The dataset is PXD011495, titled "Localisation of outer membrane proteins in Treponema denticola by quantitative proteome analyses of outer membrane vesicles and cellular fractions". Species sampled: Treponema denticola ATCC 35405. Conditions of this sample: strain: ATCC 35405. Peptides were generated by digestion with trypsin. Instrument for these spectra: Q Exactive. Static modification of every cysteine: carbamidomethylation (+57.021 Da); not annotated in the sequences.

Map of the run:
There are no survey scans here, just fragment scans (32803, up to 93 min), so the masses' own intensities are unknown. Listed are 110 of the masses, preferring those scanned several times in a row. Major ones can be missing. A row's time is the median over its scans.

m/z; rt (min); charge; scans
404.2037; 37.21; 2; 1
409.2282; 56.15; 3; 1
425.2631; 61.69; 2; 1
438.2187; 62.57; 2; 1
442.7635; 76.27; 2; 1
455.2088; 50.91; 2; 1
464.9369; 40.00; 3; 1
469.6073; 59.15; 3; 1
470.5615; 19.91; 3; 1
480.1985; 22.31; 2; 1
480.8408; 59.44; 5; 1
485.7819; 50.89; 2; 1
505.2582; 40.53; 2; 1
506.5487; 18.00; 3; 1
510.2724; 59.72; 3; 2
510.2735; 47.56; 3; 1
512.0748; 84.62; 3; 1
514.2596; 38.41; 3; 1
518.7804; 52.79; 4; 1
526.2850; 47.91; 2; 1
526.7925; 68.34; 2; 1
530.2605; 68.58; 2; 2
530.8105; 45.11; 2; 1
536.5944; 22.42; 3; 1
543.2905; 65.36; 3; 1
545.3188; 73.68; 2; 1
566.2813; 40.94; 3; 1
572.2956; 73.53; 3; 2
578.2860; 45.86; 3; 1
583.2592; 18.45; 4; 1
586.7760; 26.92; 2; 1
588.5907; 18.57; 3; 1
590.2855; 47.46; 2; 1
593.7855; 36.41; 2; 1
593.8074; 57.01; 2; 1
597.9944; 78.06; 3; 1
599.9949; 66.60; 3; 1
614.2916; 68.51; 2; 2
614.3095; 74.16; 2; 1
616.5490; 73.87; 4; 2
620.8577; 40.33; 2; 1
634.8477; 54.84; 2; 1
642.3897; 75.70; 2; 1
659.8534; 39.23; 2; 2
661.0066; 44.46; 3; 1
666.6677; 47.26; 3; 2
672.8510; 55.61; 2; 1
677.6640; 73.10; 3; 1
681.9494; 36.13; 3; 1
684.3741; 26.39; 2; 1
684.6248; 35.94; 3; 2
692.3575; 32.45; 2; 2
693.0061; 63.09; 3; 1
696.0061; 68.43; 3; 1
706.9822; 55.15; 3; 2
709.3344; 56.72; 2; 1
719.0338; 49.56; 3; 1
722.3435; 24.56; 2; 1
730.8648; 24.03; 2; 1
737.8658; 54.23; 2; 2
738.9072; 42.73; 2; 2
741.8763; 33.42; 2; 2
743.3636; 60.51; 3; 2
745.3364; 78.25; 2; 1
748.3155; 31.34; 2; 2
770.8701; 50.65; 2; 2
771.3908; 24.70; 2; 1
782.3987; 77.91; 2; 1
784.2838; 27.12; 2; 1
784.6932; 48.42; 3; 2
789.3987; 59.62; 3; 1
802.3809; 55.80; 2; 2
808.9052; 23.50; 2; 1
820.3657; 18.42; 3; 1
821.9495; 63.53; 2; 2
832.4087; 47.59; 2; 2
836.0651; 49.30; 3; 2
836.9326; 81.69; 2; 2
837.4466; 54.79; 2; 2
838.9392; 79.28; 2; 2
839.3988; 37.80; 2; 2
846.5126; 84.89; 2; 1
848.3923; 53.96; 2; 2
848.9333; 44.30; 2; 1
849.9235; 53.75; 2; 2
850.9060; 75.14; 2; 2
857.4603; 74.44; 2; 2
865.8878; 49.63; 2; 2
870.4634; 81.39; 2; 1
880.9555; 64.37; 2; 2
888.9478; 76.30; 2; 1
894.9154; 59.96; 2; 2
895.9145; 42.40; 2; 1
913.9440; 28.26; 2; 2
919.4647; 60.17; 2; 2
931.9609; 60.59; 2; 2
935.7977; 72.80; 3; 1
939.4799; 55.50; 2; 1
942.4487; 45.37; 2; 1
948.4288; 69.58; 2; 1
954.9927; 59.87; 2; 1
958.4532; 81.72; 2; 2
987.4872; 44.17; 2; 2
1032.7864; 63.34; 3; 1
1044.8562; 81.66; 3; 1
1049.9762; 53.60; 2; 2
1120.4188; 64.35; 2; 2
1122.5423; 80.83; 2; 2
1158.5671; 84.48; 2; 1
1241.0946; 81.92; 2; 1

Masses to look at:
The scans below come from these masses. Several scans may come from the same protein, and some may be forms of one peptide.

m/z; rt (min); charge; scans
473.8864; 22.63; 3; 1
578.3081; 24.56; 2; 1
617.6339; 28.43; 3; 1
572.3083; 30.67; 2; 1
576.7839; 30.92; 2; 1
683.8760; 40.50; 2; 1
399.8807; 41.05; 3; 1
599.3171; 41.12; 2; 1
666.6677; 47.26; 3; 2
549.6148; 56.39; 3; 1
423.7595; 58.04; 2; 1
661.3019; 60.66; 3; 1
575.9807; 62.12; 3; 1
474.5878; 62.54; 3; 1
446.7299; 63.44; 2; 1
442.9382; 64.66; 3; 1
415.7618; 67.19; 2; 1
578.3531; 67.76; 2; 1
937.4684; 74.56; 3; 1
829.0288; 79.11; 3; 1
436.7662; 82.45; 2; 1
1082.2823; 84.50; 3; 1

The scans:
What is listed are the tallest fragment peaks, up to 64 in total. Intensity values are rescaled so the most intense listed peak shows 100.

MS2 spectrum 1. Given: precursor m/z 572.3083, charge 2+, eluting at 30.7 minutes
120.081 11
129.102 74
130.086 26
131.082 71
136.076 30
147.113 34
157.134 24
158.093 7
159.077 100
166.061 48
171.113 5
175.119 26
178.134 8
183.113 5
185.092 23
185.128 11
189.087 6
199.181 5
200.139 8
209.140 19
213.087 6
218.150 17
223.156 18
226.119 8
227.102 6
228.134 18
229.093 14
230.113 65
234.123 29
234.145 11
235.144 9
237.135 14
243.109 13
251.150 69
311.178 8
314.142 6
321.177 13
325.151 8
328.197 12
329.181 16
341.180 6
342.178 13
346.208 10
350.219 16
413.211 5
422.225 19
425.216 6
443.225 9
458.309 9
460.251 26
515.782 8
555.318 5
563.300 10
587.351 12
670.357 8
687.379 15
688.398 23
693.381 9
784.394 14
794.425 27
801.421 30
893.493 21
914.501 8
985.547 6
ID: SAALNNLNQAK (confidence 99%)
Ions assigned: 129.10: y1-H2O, 130.09: y1-NH3, 131.08: a2, 147.11: y1, 159.08: b2, 200.14: y2-H2O, 218.15: y2, 230.11: b3, 328.20: y3-H2O, 329.18: y3-NH3, 342.18: int LNN, 346.21: y3, 413.21: int ALNN, 443.23: y4-NH3, 460.25: y4, 563.30: parent-H2O²⁺, 670.36: y6-NH3, 687.38: y6, 784.39: y7-NH3, 801.42: y7, 914.50: y8, 985.55: y9
Likely co-fragmented peptide: IHVTGTITSSK [z=2] - 234.15: y2, 251.15: b2, 321.18: y3, 350.22: b3, 422.23: y4, 693.38: y7, 794.43: y8, 893.49: y9

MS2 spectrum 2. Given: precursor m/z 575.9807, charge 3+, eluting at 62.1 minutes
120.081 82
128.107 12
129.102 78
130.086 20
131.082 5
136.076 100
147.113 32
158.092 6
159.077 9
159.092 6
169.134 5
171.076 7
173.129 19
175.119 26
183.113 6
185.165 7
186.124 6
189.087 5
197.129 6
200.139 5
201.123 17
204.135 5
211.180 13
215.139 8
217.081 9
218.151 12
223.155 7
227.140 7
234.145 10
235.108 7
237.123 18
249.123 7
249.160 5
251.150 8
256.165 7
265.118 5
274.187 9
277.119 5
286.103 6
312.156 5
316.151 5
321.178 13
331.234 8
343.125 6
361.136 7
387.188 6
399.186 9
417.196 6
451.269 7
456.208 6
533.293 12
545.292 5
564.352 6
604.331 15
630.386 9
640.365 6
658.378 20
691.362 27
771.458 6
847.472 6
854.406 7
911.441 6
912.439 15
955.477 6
ID: KLSESLITYSASDLAK (confidence 99%)
Ions assigned: 129.10: y1-H2O, 130.09: y1-NH3, 136.08: Imm-Y, 147.11: y1, 200.14: y2-H2O, 201.12: y2-NH3, 218.15: y2, 316.15: int SDL, 321.18: b6-NH3²⁺, 331.23: y3, 361.14: int SASD, 387.19: int ASDL, 417.20: int LSES, 533.29: y5, 545.29: b5, 604.33: y6, 630.39: a6, 640.37: b6-H2O, 658.38: b6, 691.36: y7, 771.46: b7, 955.48: y9

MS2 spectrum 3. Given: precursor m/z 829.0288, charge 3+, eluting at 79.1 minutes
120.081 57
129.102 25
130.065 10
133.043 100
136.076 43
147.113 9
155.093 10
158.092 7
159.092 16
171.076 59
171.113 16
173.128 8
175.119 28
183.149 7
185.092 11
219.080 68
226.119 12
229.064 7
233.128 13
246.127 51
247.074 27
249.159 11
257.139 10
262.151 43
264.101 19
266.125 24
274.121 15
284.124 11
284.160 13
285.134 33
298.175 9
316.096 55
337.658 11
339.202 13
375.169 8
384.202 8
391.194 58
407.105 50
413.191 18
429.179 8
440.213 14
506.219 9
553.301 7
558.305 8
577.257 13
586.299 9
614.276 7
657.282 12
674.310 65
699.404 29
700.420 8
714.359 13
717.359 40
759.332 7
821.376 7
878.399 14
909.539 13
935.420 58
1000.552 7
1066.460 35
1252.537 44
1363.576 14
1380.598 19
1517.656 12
ID: DMCITTVFHQWMGGFPADESR (confidence 99%)
Ions assigned: 120.08: Imm-F, 133.04: Imm-C(cam), 158.09: y1-NH3, 159.09: Imm-W, 175.12: y1, 219.08: a2, 229.06: b2-H2O, 246.13: int CI-CO, 247.07: b2, 257.14: int FH-CO, 262.15: y2, 266.13: int HQ, 274.12: int CI, 284.12: int PAD, 285.13: int FH, 337.66: y6²⁺, 375.17: int CIT, 384.20: int VFH, 391.19: y3, 407.11: b3, 413.19: int FHQ, 506.22: y4, 577.26: y5, 657.28: y6-NH3, 674.31: y6, 759.33: y13²⁺, 821.38: y7, 878.40: y8, 935.42: y9, 1066.46: y10, 1252.54: y11, 1363.58: y12-NH3, 1380.60: y12, 1517.66: y13

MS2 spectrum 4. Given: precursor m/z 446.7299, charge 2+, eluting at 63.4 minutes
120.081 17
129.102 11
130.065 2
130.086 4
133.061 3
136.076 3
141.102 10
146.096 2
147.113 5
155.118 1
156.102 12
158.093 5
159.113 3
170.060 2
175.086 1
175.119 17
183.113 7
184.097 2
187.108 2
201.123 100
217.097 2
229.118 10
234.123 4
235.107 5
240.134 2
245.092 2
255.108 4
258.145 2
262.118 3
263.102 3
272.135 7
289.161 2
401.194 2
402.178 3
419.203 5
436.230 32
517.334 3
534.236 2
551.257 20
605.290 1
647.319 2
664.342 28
ID: DILDFNR (confidence 99%)
Ions assigned: 120.08: Imm-F, 158.09: y1-NH3, 175.12: y1, 201.12: a2, 229.12: b2, 234.12: int FN-CO, 235.11: int DF-CO, 262.12: int FN, 263.10: int DF, 272.14: y2-NH3, 289.16: y2, 419.20: y3-NH3, 436.23: y3, 534.24: y4-NH3, 551.26: y4, 647.32: y5-NH3, 664.34: y5

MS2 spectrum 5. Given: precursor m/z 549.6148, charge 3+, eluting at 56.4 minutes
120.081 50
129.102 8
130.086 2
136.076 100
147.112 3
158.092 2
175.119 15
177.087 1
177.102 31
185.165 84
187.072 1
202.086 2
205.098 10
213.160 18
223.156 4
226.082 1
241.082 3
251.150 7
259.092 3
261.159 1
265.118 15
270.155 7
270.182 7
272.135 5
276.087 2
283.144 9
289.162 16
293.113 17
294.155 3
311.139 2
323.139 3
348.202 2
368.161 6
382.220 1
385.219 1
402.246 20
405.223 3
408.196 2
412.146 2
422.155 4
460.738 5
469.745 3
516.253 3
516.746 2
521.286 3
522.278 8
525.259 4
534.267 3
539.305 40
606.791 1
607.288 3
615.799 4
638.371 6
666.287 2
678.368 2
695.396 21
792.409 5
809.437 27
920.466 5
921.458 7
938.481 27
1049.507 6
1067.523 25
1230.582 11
ID: LVGFYEENGVHLNR (confidence 99%)
Ions assigned: 120.08: Imm-F, 136.08: Imm-Y, 158.09: y1-NH3, 175.12: y1, 177.10: int GF-CO, 185.17: a2, 205.10: int GF, 213.16: b2, 223.16: int HL-CO, 241.08: int EE-H2O, 251.15: int HL, 259.09: int EE, 265.12: int YE-CO, 270.16: y4²⁺, 270.18: b3, 272.14: y2-NH3, 283.14: int FY-CO, 289.16: y2, 293.11: int YE, 294.16: int GVH, 311.14: int FY, 348.20: y6²⁺, 368.16: int GFY, 385.22: y3-NH3, 402.25: y3, 405.22: y7²⁺, 408.20: int NGVH, 422.16: int YEE, 460.74: y8-H2O²⁺, 469.75: y8²⁺, 522.28: y4-NH3, 525.26: y9-H2O²⁺, 534.27: y9²⁺, 539.31: y4, 606.79: y10-H2O²⁺, 607.29: y10-NH3²⁺, 615.80: y10²⁺, 638.37: y5, 678.37: y6-NH3, 695.40: y6, 792.41: y7-NH3, 809.44: y7, 920.47: y8-H2O, 921.46: y8-NH3, 938.48: y8, 1049.51: y9-H2O, 1067.52: y9, 1230.58: y10

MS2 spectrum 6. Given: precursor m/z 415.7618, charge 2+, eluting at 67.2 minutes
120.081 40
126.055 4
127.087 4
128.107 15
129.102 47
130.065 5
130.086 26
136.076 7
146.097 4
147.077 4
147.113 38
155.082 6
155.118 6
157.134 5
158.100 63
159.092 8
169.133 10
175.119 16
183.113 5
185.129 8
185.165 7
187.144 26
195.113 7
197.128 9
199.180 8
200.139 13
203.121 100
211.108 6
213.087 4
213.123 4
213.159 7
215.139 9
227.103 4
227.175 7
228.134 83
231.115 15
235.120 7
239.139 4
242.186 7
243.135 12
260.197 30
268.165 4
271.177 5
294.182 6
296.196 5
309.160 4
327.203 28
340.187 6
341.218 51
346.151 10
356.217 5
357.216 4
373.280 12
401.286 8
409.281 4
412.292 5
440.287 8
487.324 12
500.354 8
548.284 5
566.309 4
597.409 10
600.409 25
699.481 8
ID: MVLNLLK (confidence 99%)
Ions assigned: 129.10: y1-H2O, 130.09: y1-NH3, 147.11: y1, 203.12: a2, 231.12: b2, 242.19: y2-H2O, 260.20: y2, 327.20: int VLN, 341.22: int LNL, 373.28: y3, 440.29: int VLNL, 487.32: y4, 600.41: y5, 699.48: y6

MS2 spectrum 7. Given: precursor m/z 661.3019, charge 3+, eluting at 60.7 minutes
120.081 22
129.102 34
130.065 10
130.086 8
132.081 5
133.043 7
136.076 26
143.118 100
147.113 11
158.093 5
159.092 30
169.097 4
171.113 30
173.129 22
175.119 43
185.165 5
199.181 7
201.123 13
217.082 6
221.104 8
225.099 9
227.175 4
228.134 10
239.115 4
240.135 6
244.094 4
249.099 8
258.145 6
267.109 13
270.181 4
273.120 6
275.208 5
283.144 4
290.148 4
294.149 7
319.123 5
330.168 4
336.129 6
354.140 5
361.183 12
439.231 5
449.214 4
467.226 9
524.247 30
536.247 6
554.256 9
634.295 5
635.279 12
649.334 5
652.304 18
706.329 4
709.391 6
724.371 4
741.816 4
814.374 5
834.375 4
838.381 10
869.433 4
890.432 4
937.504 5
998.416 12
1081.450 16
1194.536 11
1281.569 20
ID: AVSIEHSIM[+15.9949]CWQYADR (confidence 99%)
Ions assigned: 133.04: Imm-C(cam), 136.08: Imm-Y, 143.12: a2, 158.09: y1-NH3, 159.09: Imm-W, 171.11: b2, 173.13: int SI-CO, 175.12: y1, 201.12: int SI, 225.10: int HS, 239.12: int EH-CO, 240.14: b3-H2O, 249.10: int EH-H2O, 258.15: b3, 267.11: int EH, 273.12: y2-NH3, 290.15: y2, 330.17: int SIE, 336.13: int EHS-H2O, 354.14: int EHS, 361.18: y3, 467.23: int SIEH, 524.25: y4, 634.30: y5-H2O, 635.28: y5-NH3, 652.30: y5, 741.82: y11²⁺, 838.38: y6, 998.42: y7, 1081.45: y8-CH4SO, 1194.54: y9-CH4SO, 1281.57: y10-CH4SO

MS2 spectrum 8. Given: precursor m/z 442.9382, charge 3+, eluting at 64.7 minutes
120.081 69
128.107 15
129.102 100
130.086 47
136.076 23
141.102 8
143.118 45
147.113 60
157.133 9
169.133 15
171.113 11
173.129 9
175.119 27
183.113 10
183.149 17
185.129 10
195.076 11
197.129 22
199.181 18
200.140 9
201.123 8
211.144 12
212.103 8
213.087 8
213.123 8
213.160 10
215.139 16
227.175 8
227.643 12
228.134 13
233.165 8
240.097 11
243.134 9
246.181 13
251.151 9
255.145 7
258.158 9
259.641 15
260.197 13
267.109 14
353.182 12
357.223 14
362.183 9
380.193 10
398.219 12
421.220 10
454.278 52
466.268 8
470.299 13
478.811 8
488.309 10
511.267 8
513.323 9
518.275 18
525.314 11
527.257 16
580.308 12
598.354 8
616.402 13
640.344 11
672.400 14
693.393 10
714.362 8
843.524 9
ID: QELLNLKEIVK (confidence 99%)
Ions assigned: 129.10: y1-H2O, 130.09: y1-NH3, 147.11: y1, 240.10: b2-H2O, 246.18: y2, 353.18: b3-H2O, 466.27: b4-H2O, 470.30: y4-H2O, 478.81: y8²⁺, 488.31: y4, 580.31: b5-H2O, 616.40: y5, 693.39: b6-H2O, 843.52: y7

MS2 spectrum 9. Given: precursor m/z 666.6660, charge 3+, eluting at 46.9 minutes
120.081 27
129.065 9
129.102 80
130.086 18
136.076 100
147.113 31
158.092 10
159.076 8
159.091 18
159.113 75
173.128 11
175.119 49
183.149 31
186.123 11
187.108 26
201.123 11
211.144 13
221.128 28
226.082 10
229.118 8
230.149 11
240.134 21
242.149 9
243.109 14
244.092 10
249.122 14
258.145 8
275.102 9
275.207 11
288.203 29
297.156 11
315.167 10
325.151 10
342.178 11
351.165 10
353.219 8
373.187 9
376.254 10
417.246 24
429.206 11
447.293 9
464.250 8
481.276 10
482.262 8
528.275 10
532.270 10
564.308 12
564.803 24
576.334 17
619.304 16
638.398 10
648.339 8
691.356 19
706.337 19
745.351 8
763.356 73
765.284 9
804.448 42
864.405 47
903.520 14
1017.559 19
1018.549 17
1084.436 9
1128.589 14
ID: EKIQPISSSYTGSSDELR as its M+1 isotope (confidence 99%)
Ions assigned: 136.08: Imm-Y, 158.09: y1-NH3, 175.12: y1, 230.15: a2, 240.13: b2-H2O, 258.15: b2, 288.20: y2, 353.22: b3-H2O, 417.25: y3, 481.28: b4-H2O, 482.26: b4-NH3, 532.27: y4, 619.30: y5, 706.34: y6, 745.35: y7-H2O, 763.36: y7, 864.41: y8

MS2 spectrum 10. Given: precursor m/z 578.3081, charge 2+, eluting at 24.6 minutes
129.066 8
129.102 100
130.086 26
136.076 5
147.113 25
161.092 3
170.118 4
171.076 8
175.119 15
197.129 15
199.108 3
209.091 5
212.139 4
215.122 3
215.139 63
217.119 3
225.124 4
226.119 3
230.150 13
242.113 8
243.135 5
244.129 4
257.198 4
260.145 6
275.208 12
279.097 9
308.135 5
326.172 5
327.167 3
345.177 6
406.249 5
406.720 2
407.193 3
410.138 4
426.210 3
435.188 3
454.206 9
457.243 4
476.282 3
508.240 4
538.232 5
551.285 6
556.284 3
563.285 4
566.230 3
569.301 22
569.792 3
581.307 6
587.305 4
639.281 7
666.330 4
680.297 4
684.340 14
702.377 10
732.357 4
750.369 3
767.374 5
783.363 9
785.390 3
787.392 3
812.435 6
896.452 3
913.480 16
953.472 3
ID: EITKDYMKK (confidence 99%)
Ions assigned: 129.10: y1-H2O, 130.09: y1-NH3, 136.08: Imm-Y, 147.11: y1, 212.14: int TK-H2O, 215.14: a2, 225.12: b2-H2O, 230.15: int TK, 243.14: b2, 244.13: int KD, 257.20: y2-H2O, 260.15: int MK, 275.21: y2, 279.10: int DY, 326.17: b3-H2O, 327.17: int TKD-H2O, 345.18: int TKD, 406.25: y3, 406.72: y6²⁺, 407.19: int KDY, 410.14: int DYM, 457.24: y7²⁺, 508.24: int TKDY, 538.23: int KDYM, 569.79: parent-NH3²⁺, 587.31: b5, 666.33: y5-H2O, 684.34: y5, 732.36: b6-H2O, 750.37: b6, 812.44: y6, 896.45: y7-NH3, 913.48: y7

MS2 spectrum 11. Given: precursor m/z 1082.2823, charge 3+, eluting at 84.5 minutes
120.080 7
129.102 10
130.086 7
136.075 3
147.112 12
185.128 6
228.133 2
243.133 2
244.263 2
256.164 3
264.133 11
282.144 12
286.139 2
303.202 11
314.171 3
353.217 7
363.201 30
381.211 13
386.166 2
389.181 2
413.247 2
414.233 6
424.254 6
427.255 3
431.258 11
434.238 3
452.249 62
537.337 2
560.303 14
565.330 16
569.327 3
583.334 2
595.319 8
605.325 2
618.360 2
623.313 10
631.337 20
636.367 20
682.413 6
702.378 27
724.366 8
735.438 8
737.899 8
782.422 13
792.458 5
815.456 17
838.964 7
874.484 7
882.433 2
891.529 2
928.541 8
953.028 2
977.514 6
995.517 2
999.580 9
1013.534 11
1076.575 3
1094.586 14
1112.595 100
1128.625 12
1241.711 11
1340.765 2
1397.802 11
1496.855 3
ID: EPFGPLTGTLVPPSVAIAVGVIEALLAAEQGVK as its M+1 isotope (confidence 99%)
Ions assigned: 120.08: Imm-F, 129.10: y1-H2O, 130.09: y1-NH3, 147.11: y1, 185.13: int AI, 228.13: int AVG, 243.13: int IE, 256.16: int AIA, 264.13: int PPS-H2O, 282.14: int PPS, 303.20: y3, 314.17: int IEA, 381.21: int VPPS, 386.17: int AEQG, 413.25: y4-H2O, 414.23: y4-NH3, 427.26: int IEAL, 431.26: y4, 452.25: int PPSVA, 560.30: y5, 565.33: int PPSVAI, 623.31: b6-H2O, 631.34: y6, 702.38: y7, 724.37: b7-H2O, 815.46: y8, 882.43: b9-H2O, 928.54: y9, 995.52: b10-H2O, 999.58: y10, 1013.53: b10, 1094.59: b11-H2O, 1112.60: b11, 1128.63: y11, 1241.71: y12, 1340.77: y13, 1397.80: y14, 1496.86: y15

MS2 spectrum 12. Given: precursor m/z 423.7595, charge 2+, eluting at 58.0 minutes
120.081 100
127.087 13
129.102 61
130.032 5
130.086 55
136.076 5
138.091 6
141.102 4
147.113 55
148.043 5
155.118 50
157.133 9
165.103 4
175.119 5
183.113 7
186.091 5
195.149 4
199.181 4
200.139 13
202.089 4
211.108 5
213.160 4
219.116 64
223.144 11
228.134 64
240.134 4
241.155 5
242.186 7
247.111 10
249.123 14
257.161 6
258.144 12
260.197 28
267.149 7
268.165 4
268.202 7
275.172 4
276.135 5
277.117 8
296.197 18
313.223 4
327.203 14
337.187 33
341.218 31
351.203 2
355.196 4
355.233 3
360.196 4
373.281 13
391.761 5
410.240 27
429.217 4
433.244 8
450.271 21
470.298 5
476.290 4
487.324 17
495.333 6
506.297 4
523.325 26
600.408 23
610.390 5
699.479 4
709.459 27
Against scan 6, this peptide measures about 16.00 Da heavier. The peaks in common include scan 6's y1, y2, y3, y4, y5 and y6. Moved by the same mass: that scan's b2 to 247.11.
ID: M[+15.9949]VLNLLK (confidence 99%)
Ions assigned: 129.10: y1-H2O, 130.09: y1-NH3, 147.11: y1, 183.11: b2-CH4SO, 219.12: a2, 242.19: y2-H2O, 247.11: b2, 260.20: y2, 296.20: b3-CH4SO, 327.20: int VLN, 341.22: int LNL, 360.20: b3, 373.28: y3, 391.76: parent-CH4SO²⁺, 410.24: b4-CH4SO, 470.30: y4-NH3, 487.32: y4, 523.33: b5-CH4SO, 600.41: y5, 699.48: y6

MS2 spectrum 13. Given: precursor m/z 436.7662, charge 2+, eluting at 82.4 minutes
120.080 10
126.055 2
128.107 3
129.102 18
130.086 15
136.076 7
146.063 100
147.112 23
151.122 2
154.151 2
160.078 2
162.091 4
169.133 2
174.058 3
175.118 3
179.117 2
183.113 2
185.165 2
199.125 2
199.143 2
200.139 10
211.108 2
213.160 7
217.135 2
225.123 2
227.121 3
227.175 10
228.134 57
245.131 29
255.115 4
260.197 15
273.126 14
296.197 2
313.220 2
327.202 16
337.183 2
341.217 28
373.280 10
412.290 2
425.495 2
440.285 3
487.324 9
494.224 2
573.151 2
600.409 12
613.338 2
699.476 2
Compared with scan 6, the neutral mass is about 42.01 Da heavier. Shared peaks include that scan's y1, y2, y3, y4, y5 and y6. Shifted by that mass: scan 6's b2 to 273.13.
ID: [+42.0106]-MVLNLLK (confidence 85%)
Ions assigned: 129.10: y1-H2O, 130.09: y1-NH3, 146.06: a1, 147.11: y1, 174.06: b1, 185.17: int VL-CO, 200.14: int LN-CO, 213.16: int VL, 227.18: int LL, 228.13: int LN, 245.13: a2, 255.12: b2-H2O, 260.20: y2, 273.13: b2, 327.20: int VLN, 341.22: int LNL, 373.28: y3, 440.29: int VLNL, 487.32: y4, 600.41: y5, 613.34: b5, 699.48: y6

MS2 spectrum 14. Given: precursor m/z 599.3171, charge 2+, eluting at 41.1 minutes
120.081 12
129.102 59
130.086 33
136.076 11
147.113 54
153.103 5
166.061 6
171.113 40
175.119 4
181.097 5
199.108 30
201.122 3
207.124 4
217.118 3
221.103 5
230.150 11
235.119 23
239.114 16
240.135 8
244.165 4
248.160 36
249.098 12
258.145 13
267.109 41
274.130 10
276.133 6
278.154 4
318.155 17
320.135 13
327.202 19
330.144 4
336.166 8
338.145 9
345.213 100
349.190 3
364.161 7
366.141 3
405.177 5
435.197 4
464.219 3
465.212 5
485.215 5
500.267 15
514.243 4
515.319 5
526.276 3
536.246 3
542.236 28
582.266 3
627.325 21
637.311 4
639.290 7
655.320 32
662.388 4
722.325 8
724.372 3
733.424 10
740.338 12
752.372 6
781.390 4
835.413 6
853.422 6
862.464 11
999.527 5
ID: TPHEAFGIPTK (confidence 99%)
Ions assigned: 120.08: Imm-F, 129.10: y1-H2O, 130.09: y1-NH3, 147.11: y1, 171.11: a2, 181.10: b2-H2O, 199.11: b2, 207.12: int PH-CO, 230.15: y2-H2O, 235.12: int PH, 239.11: int HE-CO, 248.16: y2, 249.10: int HE-H2O, 267.11: int HE, 276.13: int AFG, 318.16: b3-H2O, 320.14: int HEA-H2O, 327.20: y3-H2O, 336.17: b3, 338.15: int HEA, 345.21: y3, 364.16: int PHE, 405.18: int EAFG, 435.20: int PHEA, 465.21: b4, 485.22: int HEAF, 500.27: y9²⁺, 515.32: y5, 536.25: b5, 582.27: int PHEAF, 639.29: int PHEAFG, 662.39: y6, 722.33: b7-H2O, 733.42: y7, 740.34: b7, 835.41: b8-H2O, 853.42: b8, 862.46: y8, 999.53: y9

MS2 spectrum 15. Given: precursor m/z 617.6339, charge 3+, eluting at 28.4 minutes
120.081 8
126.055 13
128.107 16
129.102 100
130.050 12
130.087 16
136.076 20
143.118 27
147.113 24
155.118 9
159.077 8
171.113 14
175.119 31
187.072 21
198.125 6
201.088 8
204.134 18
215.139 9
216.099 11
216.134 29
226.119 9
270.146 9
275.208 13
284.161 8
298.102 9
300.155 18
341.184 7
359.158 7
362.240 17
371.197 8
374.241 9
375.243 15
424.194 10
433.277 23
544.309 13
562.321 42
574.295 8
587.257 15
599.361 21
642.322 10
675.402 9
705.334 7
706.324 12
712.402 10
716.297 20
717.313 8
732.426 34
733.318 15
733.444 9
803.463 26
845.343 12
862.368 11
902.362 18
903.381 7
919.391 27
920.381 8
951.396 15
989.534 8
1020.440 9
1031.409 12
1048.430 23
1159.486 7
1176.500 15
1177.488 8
ID: [+42.0106]-QNRYEEGEAGIEASKK (confidence 85%)
Ions assigned: 129.10: y1-H2O, 130.09: y1-NH3, 136.08: Imm-Y, 143.12: int GI-CO, 147.11: y1, 159.08: int AS, 171.11: int GI, 187.07: int EG, 198.13: int SK-H2O, 201.09: int EA, 216.13: int SK, 275.21: y2, 300.16: int GIE, 362.24: y3, 424.19: b3-NH3, 433.28: y4, 544.31: y5-H2O, 562.32: y5, 587.26: b4-NH3, 675.40: y6, 716.30: b5-NH3, 732.43: y7, 803.46: y8, 845.34: b6-NH3, 862.37: b6, 902.36: b7-NH3, 919.39: b7, 989.53: y10, 1020.44: a8, 1031.41: b8-NH3, 1048.43: b8, 1176.50: b10

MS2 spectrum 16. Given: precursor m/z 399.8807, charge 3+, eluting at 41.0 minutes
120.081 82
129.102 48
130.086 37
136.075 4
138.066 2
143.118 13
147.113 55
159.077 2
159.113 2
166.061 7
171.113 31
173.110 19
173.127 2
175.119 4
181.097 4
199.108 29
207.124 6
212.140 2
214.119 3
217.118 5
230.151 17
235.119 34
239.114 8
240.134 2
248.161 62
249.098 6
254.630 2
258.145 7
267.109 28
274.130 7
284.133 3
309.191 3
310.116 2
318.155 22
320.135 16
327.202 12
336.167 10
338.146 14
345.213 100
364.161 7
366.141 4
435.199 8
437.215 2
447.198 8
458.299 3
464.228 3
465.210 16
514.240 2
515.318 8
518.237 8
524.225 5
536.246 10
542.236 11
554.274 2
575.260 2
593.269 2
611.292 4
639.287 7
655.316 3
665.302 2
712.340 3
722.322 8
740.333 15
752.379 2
Same neutral mass as scan 14, in a different charge state and at about the same time. The peaks in common include scan 14's b3, b4, b5, b7, y1, y2, y3 and y5.
ID: TPHEAFGIPTK (confidence 99%)
Ions assigned: 120.08: Imm-F, 129.10: y1-H2O, 130.09: y1-NH3, 147.11: y1, 171.11: a2, 173.11: y3²⁺, 181.10: b2-H2O, 199.11: b2, 207.12: int PH-CO, 230.15: y2-H2O, 235.12: int PH, 239.11: int HE-CO, 248.16: y2, 249.10: int HE-H2O, 267.11: int HE, 318.16: b3-H2O, 320.14: int HEA-H2O, 327.20: y3-H2O, 336.17: b3, 338.15: int HEA, 345.21: y3, 364.16: int PHE, 435.20: int PHEA, 437.22: a4, 447.20: b4-H2O, 458.30: y4, 465.21: b4, 515.32: y5, 518.24: b5-H2O, 536.25: b5, 639.29: int PHEAFG, 665.30: b6-H2O, 712.34: a7, 722.32: b7-H2O, 740.33: b7

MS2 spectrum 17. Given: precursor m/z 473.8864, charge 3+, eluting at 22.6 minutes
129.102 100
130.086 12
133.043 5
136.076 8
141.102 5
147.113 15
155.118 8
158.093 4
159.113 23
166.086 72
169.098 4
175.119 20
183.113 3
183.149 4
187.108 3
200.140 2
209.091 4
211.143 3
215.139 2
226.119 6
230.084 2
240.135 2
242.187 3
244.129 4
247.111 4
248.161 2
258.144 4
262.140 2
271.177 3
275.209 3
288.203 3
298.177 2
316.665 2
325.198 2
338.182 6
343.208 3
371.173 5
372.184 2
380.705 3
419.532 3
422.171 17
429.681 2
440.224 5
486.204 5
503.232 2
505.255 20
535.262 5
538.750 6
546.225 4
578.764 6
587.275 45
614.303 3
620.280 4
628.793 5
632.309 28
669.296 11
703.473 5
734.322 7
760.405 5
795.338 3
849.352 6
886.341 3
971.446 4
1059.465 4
ID: VM[+15.9949]PARDNDGCIR (confidence 99%)
Ions assigned: 133.04: Imm-C(cam), 158.09: y1-NH3, 175.12: y1, 183.11: b2-CH4SO, 247.11: b2, 271.18: y2-NH3, 288.20: y2, 325.20: int PAR, 440.22: int PARD, 503.23: y8²⁺, 505.26: y4, 538.75: y9²⁺, 578.76: y10-NH3²⁺, 587.28: y10²⁺, 620.28: y5, 669.30: b6-NH3, 734.32: y6, 849.35: y7, 1059.47: y9-NH3

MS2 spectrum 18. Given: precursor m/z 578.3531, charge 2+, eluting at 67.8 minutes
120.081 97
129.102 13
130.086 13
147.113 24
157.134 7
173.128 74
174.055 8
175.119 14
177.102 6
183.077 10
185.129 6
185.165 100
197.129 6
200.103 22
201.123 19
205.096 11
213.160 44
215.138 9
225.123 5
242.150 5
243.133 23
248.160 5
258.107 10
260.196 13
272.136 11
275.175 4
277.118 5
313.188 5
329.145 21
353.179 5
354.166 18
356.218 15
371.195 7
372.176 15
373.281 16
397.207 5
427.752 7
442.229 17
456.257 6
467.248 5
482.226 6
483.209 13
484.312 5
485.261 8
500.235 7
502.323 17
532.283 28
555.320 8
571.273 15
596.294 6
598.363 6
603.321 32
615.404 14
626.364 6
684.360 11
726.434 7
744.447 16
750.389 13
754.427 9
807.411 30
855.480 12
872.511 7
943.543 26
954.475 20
ID: VLAQEIELIK (confidence 99%)
Ions assigned: 129.10: y1-H2O, 130.09: y1-NH3, 147.11: y1, 185.17: a2, 213.16: b2, 260.20: y2, 313.19: int LAQ, 329.15: int AQE, 353.18: int QEI-H2O, 354.17: int EIE-H2O, 356.22: int IEL, 371.20: int QEI, 372.18: int EIE, 373.28: y3, 427.75: y7-H2O²⁺, 442.23: int LAQE, 484.31: y4-H2O, 485.26: int EIEL, 500.24: int QEIE, 502.32: y4, 615.40: y5, 726.43: y6-H2O, 744.45: y6, 855.48: y7-NH3, 872.51: y7, 943.54: y8

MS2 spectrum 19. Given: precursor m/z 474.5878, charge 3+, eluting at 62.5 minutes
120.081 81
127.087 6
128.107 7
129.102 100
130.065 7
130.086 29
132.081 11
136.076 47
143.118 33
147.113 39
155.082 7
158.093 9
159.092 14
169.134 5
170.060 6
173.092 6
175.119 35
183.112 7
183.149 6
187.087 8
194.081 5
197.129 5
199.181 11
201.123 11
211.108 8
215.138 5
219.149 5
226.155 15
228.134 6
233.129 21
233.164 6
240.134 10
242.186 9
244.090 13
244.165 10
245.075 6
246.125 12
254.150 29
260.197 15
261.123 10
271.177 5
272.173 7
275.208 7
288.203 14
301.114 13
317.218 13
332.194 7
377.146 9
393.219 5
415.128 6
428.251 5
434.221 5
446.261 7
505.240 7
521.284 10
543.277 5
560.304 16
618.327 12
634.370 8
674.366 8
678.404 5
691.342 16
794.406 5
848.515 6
ID: IKFNDLMNEGIK (confidence 99%)
Ions assigned: 120.08: Imm-F, 129.10: y1-H2O, 130.09: y1-NH3, 147.11: y1, 242.19: b2, 260.20: y2, 301.11: int NEG, 317.22: y3, 377.15: int FND, 428.25: y4-H2O, 446.26: y4, 505.24: int KFND, 543.28: y5-NH3, 560.30: y5, 618.33: b5, 691.34: y6

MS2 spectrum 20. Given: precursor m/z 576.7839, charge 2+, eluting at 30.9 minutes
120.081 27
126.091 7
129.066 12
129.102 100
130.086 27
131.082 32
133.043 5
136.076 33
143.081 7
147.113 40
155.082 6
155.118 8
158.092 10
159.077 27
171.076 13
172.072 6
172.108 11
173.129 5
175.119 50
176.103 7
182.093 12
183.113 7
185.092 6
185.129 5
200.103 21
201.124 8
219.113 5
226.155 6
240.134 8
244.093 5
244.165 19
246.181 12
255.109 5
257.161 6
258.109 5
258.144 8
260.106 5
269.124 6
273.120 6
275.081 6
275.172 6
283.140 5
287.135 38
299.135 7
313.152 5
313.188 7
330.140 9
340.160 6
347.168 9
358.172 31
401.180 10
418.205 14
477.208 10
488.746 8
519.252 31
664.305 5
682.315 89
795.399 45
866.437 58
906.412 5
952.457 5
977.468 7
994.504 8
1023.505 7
ID: SAQAIYTAGDR (confidence 99%)
Ions assigned: 129.07: int AG, 131.08: a2, 136.08: Imm-Y, 158.09: y1-NH3, 159.08: b2, 172.11: int AQ-CO, 175.12: y1, 185.13: int AI, 200.10: int AQ, 244.09: int AGD, 269.12: b3-H2O, 273.12: y2-NH3, 287.14: b3, 313.19: int QAI, 330.14: y3-NH3, 340.16: b4-H2O, 347.17: y3, 358.17: b4, 401.18: y4-NH3, 418.21: y4, 488.75: y9-H2O²⁺, 519.25: y5, 664.31: y6-H2O, 682.32: y6, 795.40: y7, 866.44: y8, 977.47: y9-NH3, 994.50: y9

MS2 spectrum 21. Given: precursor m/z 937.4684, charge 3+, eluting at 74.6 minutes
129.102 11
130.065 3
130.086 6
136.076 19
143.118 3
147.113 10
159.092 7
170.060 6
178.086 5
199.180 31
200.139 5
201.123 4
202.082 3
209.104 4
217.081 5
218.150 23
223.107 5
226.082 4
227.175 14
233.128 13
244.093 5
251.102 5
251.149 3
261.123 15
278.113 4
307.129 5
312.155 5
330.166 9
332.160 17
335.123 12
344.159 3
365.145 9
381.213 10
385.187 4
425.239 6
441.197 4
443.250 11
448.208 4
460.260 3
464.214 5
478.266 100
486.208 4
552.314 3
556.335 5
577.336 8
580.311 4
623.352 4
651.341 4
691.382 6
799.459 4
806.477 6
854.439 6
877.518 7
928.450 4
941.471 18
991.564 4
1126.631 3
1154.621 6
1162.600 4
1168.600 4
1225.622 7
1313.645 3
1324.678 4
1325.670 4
ID: LLSEIIHAGGYTSNEGGGISYNVPYAK (confidence 99%)
Ions assigned: 129.10: y1-H2O, 130.09: y1-NH3, 136.08: Imm-Y, 147.11: y1, 199.18: a2, 200.14: y2-H2O, 201.12: y2-NH3, 202.08: int SN, 209.10: int HA, 217.08: int SE, 218.15: y2, 223.11: int SY-CO, 226.08: int NE-H2O, 227.18: b2, 233.13: int PY-CO, 244.09: int NE, 251.10: int SY, 251.15: int IH, 261.12: int PY, 278.11: int YN, 312.16: int LSE-H2O, 330.17: int LSE, 332.16: int PYA, 365.15: int SYN, 381.21: y3, 425.24: b4-H2O, 443.25: b4, 464.21: int SYNV, 478.27: y4, 556.34: b5, 577.34: y5, 691.38: y6, 806.48: b7, 854.44: y7, 877.52: b8, 941.47: y8, 991.56: b10, 1126.63: a11, 1154.62: b11, 1168.60: y11, 1225.62: y12, 1324.68: b13-H2O

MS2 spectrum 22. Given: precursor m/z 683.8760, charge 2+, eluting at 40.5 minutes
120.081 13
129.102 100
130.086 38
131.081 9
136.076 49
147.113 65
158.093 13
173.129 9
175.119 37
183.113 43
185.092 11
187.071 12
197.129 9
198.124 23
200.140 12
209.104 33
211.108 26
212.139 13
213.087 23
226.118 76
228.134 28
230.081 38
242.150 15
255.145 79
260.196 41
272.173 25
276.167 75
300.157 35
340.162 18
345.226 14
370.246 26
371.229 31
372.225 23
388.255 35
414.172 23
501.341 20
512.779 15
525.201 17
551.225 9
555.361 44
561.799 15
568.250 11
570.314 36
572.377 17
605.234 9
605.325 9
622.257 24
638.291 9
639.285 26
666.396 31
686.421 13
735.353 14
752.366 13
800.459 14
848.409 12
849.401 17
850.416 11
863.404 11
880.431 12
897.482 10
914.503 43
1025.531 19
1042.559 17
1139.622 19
ID: LNPQNNNAIQLK (confidence 99%)
Ions assigned: 129.10: y1-H2O, 130.09: y1-NH3, 147.11: y1, 200.14: a2, 211.11: b2-NH3, 228.13: b2, 260.20: y2, 340.16: int NPQ, 370.25: y3-H2O, 371.23: y3-NH3, 388.26: y3, 414.17: int NNNA, 501.34: y4, 561.80: y10-NH3²⁺, 568.25: int PQNNN, 570.31: y10²⁺, 572.38: y5, 639.29: int PQNNNA, 686.42: y6, 800.46: y7, 848.41: b8-H2O, 897.48: y8-NH3, 914.50: y8, 1025.53: y9-NH3, 1042.56: y9, 1139.62: y10

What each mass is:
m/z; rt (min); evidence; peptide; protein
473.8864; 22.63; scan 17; VM[+15.9949]PARDNDGCIR; glmE
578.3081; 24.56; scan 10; EITKDYMKK; glmE
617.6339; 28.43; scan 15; [+42.0106]-QNRYEEGEAGIEASKK; glmE
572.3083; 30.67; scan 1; SAALNNLNQAK; TPR domain protein (Q73KV1)
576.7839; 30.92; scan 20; SAQAIYTAGDR; TPR domain protein (Q73KV1)
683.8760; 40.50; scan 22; LNPQNNNAIQLK; TPR domain protein (Q73KV1)
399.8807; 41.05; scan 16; TPHEAFGIPTK; glmE
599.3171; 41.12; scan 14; TPHEAFGIPTK; glmE
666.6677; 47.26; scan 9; EKIQPISSSYTGSSDELR as its M+1 isotope; TPR domain protein (Q73KV1)
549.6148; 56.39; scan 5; LVGFYEENGVHLNR; glmE
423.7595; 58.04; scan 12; M[+15.9949]VLNLLK; glmE
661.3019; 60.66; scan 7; AVSIEHSIM[+15.9949]CWQYADR; glmE
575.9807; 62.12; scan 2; KLSESLITYSASDLAK; TPR domain protein (Q73KV1)
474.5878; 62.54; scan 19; IKFNDLMNEGIK; TPR domain protein (Q73KV1)
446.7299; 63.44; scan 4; DILDFNR; glmE
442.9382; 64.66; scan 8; QELLNLKEIVK; TPR domain protein (Q73KV1)
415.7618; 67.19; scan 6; MVLNLLK; glmE
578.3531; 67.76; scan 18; VLAQEIELIK; glmE
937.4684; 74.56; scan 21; LLSEIIHAGGYTSNEGGGISYNVPYAK; glmE
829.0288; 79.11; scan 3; DMCITTVFHQWMGGFPADESR; glmE
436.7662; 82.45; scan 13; [+42.0106]-MVLNLLK; glmE
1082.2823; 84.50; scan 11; EPFGPLTGTLVPPSVAIAVGVIEALLAAEQGVK as its M+1 isotope; glmE

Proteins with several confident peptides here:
- Scans 1, 2, 8, 9, 19, 20 and 22: 7 peptides of TPR domain protein (TDE_2116, Q73KV1). These scans cover residues 133-144, 395-412, 438-453, 519-529, 758-768, 871-881 and 897-908 of its 976 residues.
- Scans 3, 4, 5, 6, 7, 10, 11, 12, 13, 14, 15, 16, 17, 18 and 21: 12 peptides of Glutamate mutase epsilon subunit (glmE, Q73KI2). These scans cover residues 101-116, 157-246, 270-278, 283-303, 327-337, 349-355, 364-373, 418-429 and 441-447 of its 485 residues.